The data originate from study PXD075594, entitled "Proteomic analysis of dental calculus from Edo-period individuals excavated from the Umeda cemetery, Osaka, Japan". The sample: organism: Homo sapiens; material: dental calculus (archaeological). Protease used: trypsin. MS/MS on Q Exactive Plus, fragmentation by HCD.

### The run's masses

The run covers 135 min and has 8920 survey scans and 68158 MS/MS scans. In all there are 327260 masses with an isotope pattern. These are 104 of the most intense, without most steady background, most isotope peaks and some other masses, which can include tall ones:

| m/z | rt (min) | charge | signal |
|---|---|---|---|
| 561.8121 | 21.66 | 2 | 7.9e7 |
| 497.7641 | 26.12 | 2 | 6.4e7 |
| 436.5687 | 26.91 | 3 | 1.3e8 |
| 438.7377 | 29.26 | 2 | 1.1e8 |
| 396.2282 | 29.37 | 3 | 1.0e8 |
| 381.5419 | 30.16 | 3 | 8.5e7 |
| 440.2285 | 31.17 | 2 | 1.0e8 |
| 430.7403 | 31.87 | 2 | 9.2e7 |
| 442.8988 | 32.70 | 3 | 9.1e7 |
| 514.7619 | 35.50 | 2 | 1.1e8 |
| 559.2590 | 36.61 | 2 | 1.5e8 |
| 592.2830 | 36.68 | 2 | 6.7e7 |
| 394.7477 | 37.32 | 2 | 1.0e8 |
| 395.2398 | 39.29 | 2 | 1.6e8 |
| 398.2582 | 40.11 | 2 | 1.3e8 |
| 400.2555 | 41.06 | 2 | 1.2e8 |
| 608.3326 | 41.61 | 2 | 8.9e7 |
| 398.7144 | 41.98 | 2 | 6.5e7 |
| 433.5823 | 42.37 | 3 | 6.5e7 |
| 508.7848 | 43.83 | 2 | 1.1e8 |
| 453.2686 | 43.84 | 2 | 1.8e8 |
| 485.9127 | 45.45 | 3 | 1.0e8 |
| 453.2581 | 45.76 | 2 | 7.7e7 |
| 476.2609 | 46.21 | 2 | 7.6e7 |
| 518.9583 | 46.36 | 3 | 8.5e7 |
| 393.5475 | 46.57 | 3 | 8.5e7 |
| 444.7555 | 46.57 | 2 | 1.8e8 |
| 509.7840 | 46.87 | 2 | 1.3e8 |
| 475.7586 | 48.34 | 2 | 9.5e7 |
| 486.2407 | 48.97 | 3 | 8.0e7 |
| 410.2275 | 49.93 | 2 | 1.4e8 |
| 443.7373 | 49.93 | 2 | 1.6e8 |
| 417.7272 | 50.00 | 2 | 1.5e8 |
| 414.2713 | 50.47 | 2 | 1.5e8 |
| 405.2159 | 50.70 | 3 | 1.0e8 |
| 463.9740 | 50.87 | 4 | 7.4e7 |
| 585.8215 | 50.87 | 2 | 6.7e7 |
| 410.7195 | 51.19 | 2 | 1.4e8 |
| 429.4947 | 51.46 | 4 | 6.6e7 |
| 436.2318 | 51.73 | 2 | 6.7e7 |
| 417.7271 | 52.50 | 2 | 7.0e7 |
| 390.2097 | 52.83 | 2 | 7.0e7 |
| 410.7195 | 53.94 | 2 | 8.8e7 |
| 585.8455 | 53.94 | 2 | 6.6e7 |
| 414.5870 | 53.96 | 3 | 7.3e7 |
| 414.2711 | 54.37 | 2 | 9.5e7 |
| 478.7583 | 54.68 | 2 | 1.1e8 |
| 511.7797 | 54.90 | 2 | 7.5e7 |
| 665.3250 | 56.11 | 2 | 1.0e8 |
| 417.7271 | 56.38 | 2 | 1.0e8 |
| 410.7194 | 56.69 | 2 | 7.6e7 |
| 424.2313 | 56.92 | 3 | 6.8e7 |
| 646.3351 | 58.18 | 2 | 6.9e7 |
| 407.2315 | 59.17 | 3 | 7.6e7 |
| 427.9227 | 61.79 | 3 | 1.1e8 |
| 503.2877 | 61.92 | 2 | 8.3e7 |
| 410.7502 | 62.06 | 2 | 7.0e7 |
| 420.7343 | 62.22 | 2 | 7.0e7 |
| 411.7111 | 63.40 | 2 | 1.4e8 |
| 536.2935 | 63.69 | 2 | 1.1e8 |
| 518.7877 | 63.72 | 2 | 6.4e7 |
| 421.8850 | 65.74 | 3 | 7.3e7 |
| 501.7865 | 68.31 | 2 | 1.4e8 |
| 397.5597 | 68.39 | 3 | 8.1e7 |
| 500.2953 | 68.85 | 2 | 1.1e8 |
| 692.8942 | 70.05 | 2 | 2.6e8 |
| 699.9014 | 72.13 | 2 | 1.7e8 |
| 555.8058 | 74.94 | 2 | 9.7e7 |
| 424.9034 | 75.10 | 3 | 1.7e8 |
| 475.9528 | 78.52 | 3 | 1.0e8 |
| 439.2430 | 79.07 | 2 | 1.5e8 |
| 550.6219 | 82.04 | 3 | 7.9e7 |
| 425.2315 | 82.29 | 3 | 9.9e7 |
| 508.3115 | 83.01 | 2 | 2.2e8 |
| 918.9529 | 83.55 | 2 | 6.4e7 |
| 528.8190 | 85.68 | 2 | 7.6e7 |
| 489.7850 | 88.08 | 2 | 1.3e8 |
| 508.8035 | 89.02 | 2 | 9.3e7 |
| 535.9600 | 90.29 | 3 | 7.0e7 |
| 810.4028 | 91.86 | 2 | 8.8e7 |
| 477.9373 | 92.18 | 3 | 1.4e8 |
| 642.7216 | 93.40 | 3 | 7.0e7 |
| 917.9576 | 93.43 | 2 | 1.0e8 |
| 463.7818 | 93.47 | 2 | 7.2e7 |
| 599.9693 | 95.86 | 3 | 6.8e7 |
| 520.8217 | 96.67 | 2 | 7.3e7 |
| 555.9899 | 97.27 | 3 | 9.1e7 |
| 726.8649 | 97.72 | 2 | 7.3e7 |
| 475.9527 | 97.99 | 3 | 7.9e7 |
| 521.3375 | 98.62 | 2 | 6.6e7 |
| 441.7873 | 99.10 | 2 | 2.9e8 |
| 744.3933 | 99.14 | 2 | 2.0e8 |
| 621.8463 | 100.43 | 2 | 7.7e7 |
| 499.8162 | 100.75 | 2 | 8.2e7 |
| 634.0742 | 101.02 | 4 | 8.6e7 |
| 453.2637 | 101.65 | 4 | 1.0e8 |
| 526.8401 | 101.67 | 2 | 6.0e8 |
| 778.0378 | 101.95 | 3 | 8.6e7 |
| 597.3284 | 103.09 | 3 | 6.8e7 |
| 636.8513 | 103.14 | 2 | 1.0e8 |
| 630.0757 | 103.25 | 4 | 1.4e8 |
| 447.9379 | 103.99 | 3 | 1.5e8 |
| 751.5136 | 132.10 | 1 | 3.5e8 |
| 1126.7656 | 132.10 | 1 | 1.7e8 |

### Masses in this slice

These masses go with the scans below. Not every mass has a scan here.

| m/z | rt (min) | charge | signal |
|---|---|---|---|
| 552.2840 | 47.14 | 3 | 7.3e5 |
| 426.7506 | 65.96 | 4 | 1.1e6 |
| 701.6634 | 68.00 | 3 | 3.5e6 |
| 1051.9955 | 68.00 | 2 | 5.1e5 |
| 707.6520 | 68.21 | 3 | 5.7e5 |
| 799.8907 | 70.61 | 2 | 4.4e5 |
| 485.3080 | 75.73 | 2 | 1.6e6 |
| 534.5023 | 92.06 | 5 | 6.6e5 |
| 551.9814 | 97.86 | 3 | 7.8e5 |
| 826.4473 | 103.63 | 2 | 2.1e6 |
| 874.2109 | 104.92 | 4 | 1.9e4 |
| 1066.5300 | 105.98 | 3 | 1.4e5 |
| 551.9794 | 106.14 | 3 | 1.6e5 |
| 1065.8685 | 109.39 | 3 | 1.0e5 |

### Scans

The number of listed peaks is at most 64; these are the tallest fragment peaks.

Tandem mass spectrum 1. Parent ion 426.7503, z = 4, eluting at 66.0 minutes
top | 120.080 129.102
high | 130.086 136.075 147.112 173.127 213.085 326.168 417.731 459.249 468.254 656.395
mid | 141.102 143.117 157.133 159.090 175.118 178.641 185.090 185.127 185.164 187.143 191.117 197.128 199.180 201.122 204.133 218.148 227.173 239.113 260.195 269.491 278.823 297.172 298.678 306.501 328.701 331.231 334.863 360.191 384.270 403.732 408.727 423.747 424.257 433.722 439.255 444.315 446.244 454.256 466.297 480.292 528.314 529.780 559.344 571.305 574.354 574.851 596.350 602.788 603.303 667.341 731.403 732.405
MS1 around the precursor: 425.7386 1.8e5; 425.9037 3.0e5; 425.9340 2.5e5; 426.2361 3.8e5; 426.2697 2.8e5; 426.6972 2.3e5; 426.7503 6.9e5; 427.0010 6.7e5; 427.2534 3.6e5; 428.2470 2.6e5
Candidates, best first:
  RKVPDTHTIPDLLAK 0.99
Ions assigned: 147.11 y1; 218.15 y2; 331.23 y3; 444.32 y4; 559.34 y5; 656.40 y6; 328.70 y6++; 384.27 b3; 596.35 b5; 298.68 b5++; 417.73 b7++; 278.82 b7+++; 468.25 b8++; 129.10 y1-H2O; 130.09 y1-NH3; 201.12 y2-NH3; 408.73 b7-H2O++; 459.25 b8-H2O++; 326.17 int IPD; 439.26 int IPDL

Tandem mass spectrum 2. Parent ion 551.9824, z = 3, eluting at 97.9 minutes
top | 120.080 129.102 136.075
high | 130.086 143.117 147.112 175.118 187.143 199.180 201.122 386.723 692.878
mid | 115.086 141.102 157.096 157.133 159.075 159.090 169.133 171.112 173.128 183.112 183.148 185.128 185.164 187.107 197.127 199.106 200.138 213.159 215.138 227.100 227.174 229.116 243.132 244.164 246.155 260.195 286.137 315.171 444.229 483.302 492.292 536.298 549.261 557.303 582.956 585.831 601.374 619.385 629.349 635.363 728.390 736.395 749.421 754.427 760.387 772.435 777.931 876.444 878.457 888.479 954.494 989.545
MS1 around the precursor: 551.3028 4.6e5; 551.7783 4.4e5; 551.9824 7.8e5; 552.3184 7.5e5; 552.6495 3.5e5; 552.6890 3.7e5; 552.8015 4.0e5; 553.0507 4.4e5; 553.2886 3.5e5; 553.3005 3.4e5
Candidates, best first:
  VGIDVVLADLRARGEA 0.90
Ions assigned: 772.44 y7; 386.72 y7++; 536.30 y10++; 585.83 y11++; 635.36 y12++; 692.88 y13++; 749.42 y14++; 777.93 y15++; 157.10 b2; 754.43 y7-H2O; 129.10 a2; 286.14 int GID

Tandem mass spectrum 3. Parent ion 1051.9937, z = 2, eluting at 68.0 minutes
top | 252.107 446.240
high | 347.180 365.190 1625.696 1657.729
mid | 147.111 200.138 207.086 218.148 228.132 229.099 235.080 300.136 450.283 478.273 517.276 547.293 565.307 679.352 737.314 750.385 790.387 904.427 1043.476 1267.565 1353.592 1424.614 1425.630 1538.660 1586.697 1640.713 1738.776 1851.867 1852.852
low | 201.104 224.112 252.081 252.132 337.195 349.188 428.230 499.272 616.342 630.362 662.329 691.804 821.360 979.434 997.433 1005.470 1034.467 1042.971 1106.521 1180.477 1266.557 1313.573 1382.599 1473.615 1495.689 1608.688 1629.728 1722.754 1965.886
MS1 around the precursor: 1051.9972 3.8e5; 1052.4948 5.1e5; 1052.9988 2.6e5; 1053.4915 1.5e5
Candidates, best first:
  HNIISNASC[Carbamidomethyl]TTNC[Carbamidomethyl]LAPMAK 0.99
Ions assigned: 147.11 y1; 218.15 y2; 349.19 y3; 446.24 y4; 517.28 y5; 630.36 y6; 790.39 y7; 904.43 y8; 1005.47 y9; 1106.52 y10; 1266.56 y11; 1353.59 y12; 1424.61 y13; 1538.66 y14; 1625.70 y15; 1738.78 y16; 1851.87 y17; 1965.89 y18; 252.11 b2; 365.19 b3; 478.27 b4; 565.31 b5; 679.35 b6; 750.39 b7; 997.43 b9; 1313.57 b12; 1473.62 b13; 737.31 b13++; 1586.70 b14; 1657.73 b15; 200.14 y2-H2O; 428.23 y4-H2O; 1608.69 y15-NH3; 235.08 b2-NH3; 347.18 b3-H2O; 547.29 b5-H2O; 662.33 b6-NH3; 979.43 b9-H2O; 1640.71 b15-NH3; 224.11 a2; 337.20 a3; 1629.73 a15; 1042.97 precursor-H2O++; 1043.48 precursor-NH3++; 201.10 int PM-CO; 228.13 int NI; 229.10 int PM; 300.14 int APM; 1267.57 y11 isotope; 1425.63 y13 isotope

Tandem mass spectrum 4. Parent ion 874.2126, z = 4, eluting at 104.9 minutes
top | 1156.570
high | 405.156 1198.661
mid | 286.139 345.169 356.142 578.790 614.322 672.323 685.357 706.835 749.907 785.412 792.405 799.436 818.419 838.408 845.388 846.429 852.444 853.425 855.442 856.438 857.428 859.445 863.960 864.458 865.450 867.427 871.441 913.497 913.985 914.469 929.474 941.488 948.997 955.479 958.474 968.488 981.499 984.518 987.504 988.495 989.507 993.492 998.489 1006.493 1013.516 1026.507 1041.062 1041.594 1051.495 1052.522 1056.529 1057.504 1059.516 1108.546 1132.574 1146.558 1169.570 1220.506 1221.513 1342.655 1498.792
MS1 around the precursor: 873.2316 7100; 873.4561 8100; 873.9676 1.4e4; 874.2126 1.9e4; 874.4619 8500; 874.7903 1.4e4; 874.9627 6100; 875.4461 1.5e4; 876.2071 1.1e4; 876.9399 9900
Candidates, best first:
  VADAAAAAKAN[Deamidated]TPEELAAVEVDGKPAGEAILELSAK picked at isotope +2 0.90
Ions assigned: 1198.66 y12; 1498.79 y15; 749.91 y15++; 799.44 y16++; 863.96 y17++; 913.50 y18++; 949.00 y19++; 984.52 y20++; 1041.06 y21++; 286.14 b3; 955.48 b11; 1056.53 b12; 855.44 y17-NH3++; 988.50 b21-H2O++; 356.14 int PEE; 864.46 y17++ isotope

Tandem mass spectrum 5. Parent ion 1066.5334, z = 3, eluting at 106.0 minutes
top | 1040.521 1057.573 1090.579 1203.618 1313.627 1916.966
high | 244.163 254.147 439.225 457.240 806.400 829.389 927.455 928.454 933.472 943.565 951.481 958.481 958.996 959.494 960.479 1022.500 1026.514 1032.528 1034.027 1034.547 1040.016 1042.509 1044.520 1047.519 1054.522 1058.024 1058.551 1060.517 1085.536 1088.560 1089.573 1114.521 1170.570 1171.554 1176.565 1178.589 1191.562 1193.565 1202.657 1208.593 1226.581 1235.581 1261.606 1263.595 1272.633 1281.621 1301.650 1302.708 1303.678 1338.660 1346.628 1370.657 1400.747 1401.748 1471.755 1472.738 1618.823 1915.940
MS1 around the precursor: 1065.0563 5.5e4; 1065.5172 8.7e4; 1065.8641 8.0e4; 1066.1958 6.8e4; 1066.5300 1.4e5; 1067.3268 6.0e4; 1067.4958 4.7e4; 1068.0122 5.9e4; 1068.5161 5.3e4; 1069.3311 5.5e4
Candidates, best first:
  GQGTIIGVGAM[Oxidation]DYPAEFAGASQDRLAELGVGK picked at isotope +3 0.50
  GQGTIIGVGAM[Oxidation]DYPAEFAGASQ[Deamidated]DRLAELGVGK picked at isotope +2 0.05
  something unlisted 0.45
Ions assigned (best match): 1057.57 y10; 1400.75 y14; 1471.76 y15; 1618.82 y16; 1915.94 y19; 958.48 y19++; 1040.02 y20++; 457.24 b5; 1261.61 b25++; 1226.58 y24-NH3++; 439.23 b5-H2O; 1040.52 y20++ isotope; 1401.75 y14 isotope

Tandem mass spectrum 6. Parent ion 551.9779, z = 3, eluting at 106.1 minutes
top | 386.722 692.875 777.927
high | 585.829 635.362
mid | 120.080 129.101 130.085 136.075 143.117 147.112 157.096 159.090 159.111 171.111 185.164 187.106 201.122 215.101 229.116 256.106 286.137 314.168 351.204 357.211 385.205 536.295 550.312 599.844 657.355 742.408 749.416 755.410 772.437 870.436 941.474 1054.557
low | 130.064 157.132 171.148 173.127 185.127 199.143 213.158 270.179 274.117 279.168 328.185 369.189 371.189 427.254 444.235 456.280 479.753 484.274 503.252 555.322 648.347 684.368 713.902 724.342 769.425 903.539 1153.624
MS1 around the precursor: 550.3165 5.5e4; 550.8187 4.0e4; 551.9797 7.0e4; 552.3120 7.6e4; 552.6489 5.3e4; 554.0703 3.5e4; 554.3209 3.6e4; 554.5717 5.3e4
Same precursor as scan 2, but 8 min later. The peaks in common include scan 2's y7, y7++, y10++, y11++, y12++, y13++, y14++ and y15++.
Candidates, best first:
  VGIDVVLADLRARGEA 0.90
Ions assigned: 503.25 y5; 772.44 y7; 386.72 y7++; 444.24 y8++; 479.75 y9++; 536.30 y10++; 585.83 y11++; 635.36 y12++; 692.88 y13++; 749.42 y14++; 777.93 y15++; 157.10 b2; 270.18 b3; 385.21 b4; 484.27 b5; 755.41 y7-NH3; 870.44 y8-NH3; 941.47 y9-NH3; 1054.56 y10-NH3; 1153.62 y11-NH3; 684.37 y13-NH3++; 129.10 a2; 357.21 a4; 456.28 a5; 143.12 int GI-CO; 157.13 int LA-CO; 171.11 int GI; 171.15 int VV-CO; 185.13 int LA; 185.16 int VL-CO; 187.11 int DV-CO; 199.14 int VV; 201.12 int ID-CO; 213.16 int VL; 215.10 int DV; 229.12 int ID; 286.14 int GID; 314.17 int DVV; 328.19 int IDV; 427.25 int IDVV

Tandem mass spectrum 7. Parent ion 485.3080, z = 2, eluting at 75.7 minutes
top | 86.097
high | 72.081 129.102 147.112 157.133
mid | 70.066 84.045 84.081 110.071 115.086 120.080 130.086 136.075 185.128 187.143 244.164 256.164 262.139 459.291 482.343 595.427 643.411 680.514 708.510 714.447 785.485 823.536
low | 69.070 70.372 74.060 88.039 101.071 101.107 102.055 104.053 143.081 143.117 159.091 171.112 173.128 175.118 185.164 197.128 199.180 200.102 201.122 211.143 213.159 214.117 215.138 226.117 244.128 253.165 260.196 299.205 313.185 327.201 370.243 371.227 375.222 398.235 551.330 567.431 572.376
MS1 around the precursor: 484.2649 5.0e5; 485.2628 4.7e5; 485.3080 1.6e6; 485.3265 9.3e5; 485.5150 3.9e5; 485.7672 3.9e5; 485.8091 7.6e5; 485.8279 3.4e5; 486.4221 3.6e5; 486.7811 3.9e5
Candidates, best first:
  ALAAAIAQLK 0.99
Ions assigned: 147.11 y1; 260.20 y2; 459.29 y4; 572.38 y5; 643.41 y6; 714.45 y7; 785.49 y8; 185.13 b2; 256.16 b3; 327.20 b4; 398.24 b5; 129.10 y1-H2O; 130.09 y1-NH3; 370.24 y3-H2O; 371.23 y3-NH3; 157.13 a2; 299.21 a4; 115.09 int AA-CO; 143.08 int AA; 200.10 int AQ; 214.12 int AAA; 313.19 int IAQ; 84.05 imm Q-NH3; 84.08 imm K-NH3; 86.10 imm L/I; 101.07 imm Q; 101.11 imm K

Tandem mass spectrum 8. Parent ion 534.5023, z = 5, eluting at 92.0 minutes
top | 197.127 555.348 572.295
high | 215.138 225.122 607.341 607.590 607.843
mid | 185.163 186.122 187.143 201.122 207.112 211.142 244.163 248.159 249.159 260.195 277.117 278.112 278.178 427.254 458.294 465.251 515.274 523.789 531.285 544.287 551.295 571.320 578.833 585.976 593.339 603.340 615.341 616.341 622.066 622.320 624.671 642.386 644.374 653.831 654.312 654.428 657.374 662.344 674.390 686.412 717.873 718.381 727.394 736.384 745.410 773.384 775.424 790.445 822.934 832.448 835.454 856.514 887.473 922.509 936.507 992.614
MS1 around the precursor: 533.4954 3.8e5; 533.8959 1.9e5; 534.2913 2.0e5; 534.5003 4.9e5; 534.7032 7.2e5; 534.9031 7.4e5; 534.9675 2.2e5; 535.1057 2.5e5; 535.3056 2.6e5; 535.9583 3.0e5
Candidates, best first:
  ELGGYLPERRVN[Deamidated]YKPLQVPPLTK 0.35
  something unlisted 0.65
Ions assigned: 248.16 y2; 458.29 y4; 555.35 y5; 278.18 y5++; 992.61 y9; 642.39 y11++; 790.45 y20+++; 887.47 b15++; 225.12 b2-H2O; 215.14 a2; 278.11 int GGY

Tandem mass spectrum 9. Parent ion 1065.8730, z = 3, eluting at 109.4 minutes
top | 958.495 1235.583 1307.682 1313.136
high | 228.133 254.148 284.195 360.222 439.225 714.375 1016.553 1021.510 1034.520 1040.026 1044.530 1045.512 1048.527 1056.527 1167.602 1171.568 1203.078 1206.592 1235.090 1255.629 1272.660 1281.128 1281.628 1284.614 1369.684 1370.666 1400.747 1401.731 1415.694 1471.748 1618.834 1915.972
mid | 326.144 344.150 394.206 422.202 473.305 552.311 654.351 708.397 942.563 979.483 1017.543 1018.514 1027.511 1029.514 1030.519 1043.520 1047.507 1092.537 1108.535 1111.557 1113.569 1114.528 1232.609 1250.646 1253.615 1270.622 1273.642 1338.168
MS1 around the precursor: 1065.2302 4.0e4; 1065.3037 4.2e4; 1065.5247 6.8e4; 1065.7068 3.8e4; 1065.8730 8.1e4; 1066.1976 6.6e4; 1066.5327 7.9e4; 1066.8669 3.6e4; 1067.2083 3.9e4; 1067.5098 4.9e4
Candidates, best first:
  GQGTIIGVGAM[Oxidation]DYPAEFAGASQDRLAELGVGK picked at isotope +1 0.90
Ions assigned: 360.22 y4; 473.31 y5; 942.56 y9; 1400.75 y14; 1618.83 y16; 1915.97 y19; 958.50 y19++; 1040.03 y20++; 1206.59 y23++; 1235.09 y24++; 1284.61 y25++; 1313.14 y26++; 1369.68 y27++; 344.15 b4; 1203.08 y24-CH4SO++; 1281.13 y26-CH4SO++; 326.14 b4-H2O; 439.23 b5-H2O; 552.31 b6-H2O; 708.40 b8-H2O; 228.13 int VGA; 284.20 int IIG; 1235.58 y24++ isotope; 1281.63 y26-CH4SO++ isotope

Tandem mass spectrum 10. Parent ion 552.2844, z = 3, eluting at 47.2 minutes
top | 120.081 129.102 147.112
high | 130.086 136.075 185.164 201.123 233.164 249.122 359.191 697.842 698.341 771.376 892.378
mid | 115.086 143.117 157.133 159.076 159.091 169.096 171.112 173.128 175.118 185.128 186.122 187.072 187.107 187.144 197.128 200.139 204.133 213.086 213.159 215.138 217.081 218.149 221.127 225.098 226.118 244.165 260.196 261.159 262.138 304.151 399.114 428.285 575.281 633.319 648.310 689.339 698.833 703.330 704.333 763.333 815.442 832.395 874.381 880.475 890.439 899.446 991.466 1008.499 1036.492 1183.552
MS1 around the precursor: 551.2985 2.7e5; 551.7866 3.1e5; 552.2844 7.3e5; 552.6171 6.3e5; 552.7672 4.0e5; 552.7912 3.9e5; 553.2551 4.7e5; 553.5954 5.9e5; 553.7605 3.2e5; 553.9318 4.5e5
Candidates, best first: no peptide assigned

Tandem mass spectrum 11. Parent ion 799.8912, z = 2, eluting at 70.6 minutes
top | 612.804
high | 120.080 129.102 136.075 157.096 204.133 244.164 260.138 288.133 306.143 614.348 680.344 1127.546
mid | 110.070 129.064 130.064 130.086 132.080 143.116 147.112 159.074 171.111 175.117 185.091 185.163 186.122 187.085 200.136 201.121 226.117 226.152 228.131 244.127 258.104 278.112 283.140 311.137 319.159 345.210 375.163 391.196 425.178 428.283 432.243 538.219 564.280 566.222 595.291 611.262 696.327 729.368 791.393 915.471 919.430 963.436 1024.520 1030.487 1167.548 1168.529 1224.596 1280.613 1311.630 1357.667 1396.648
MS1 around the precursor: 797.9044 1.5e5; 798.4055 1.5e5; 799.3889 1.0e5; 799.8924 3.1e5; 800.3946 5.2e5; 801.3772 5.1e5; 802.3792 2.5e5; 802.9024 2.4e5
Candidates, best first:
  TWSPPDSVDPATTPK 0.99
Ions assigned: 147.11 y1; 244.16 y2; 345.21 y3; 614.35 y6; 729.37 y7; 915.47 y9; 1030.49 y10; 1127.55 y11; 564.28 y11++; 1224.60 y12; 612.80 y12++; 1311.63 y13; 288.13 b2; 375.16 b3; 129.10 y1-H2O; 130.09 y1-NH3; 226.15 y2-H2O; 260.14 a2; 157.10 int SP-CO; 185.09 int SP; 611.26 int PPDSVD

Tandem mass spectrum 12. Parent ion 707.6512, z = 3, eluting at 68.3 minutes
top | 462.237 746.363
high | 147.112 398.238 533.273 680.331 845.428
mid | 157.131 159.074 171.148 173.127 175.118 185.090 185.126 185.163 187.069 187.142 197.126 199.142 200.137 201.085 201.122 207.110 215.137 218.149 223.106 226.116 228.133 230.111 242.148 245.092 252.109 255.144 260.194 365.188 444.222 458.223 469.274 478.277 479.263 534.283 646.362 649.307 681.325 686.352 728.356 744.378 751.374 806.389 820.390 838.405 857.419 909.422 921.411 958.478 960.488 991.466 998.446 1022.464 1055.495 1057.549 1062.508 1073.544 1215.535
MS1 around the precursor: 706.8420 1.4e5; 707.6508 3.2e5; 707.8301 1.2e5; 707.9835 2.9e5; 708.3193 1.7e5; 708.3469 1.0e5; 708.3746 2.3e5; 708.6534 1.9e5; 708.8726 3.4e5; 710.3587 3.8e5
Candidates, best first:
  HNIISN[Deamidated]ASC[Carbamidomethyl]TTN[Deamidated]C[Carbamidomethyl]LAP[Oxidation]MAK 0.50
  HNIISN[Deamidated]ASC[Carbamidomethyl]TTN[Deamidated]C[Carbamidomethyl]LAPM[Oxidation]AK 0.45
Ions assigned (best match): 147.11 y1; 218.15 y2; 462.24 y4; 533.27 y5; 646.36 y6; 806.39 y7; 921.41 y8; 1022.46 y9; 252.11 b2; 365.19 b3; 478.28 b4; 680.33 b6; 751.37 b7; 838.41 b8; 998.45 b9; 200.14 y2-H2O; 201.12 y2-NH3; 223.11 y4-NH3++; 820.39 b8-H2O

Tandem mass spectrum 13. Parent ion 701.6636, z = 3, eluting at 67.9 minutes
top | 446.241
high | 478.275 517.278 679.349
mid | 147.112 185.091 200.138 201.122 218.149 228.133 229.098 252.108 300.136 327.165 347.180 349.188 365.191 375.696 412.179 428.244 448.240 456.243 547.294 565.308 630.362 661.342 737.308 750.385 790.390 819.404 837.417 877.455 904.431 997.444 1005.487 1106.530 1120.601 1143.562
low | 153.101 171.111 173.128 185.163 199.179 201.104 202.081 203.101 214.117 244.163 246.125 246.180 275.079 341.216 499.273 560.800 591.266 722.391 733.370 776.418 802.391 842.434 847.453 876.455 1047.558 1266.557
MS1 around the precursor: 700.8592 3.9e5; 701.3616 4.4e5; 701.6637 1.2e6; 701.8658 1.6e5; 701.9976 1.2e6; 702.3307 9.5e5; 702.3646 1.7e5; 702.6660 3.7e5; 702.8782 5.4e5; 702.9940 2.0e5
Same neutral mass as scan 3, at another charge and at about the same time. The peaks in common include that scan's y4, y5, y6, y7, y8, y9, y10 and y11.
Candidates, best first:
  HNIISNASC[Carbamidomethyl]TTNC[Carbamidomethyl]LAPMAK 0.99
Ions assigned: 147.11 y1; 218.15 y2; 349.19 y3; 446.24 y4; 517.28 y5; 630.36 y6; 790.39 y7; 904.43 y8; 1005.49 y9; 1106.53 y10; 1266.56 y11; 252.11 b2; 365.19 b3; 478.28 b4; 565.31 b5; 679.35 b6; 750.39 b7; 375.70 b7++; 837.42 b8; 997.44 b9; 737.31 b13++; 200.14 y2-H2O; 201.12 y2-NH3; 347.18 b3-H2O; 547.29 b5-H2O; 661.34 b6-H2O; 819.40 b8-H2O; 591.27 b11-H2O++; 722.39 a7; 185.09 int TT-H2O; 201.10 int PM-CO; 202.08 int SN; 203.10 int TT; 228.13 int NI; 229.10 int PM; 275.08 int NC[Carbamidomethyl]; 300.14 int APM; 341.22 int NII

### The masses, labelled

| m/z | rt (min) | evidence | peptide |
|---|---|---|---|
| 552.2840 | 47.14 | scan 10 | unlabelled |
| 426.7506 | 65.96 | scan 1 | RKVPDTHTIPDLLAK |
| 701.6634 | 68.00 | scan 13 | HNIISNASC[Carbamidomethyl]TTNC[Carbamidomethyl]LAPMAK |
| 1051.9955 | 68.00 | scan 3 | HNIISNASC[Carbamidomethyl]TTNC[Carbamidomethyl]LAPMAK |
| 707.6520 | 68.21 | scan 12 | HNIISN[Deamidated]ASC[Carbamidomethyl]TTN[Deamidated]C[Carbamidomethyl]LAP[Oxidation]MAK (site uncertain) |
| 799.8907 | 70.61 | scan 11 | TWSPPDSVDPATTPK |
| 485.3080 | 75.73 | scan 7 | ALAAAIAQLK |
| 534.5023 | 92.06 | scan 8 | ELGGYLPERRVN[Deamidated]YKPLQVPPLTK (only a guess) |
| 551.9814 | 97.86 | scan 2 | VGIDVVLADLRARGEA |
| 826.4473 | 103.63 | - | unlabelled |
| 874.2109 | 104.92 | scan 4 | VADAAAAAKAN[Deamidated]TPEELAAVEVDGKPAGEAILELSAK picked at isotope +2 |
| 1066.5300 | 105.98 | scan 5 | GQGTIIGVGAM[Oxidation]DYPAEFAGASQDRLAELGVGK picked at isotope +3 (uncertain) |
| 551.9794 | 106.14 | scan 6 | VGIDVVLADLRARGEA |
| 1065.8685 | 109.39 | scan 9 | GQGTIIGVGAM[Oxidation]DYPAEFAGASQDRLAELGVGK picked at isotope +1 |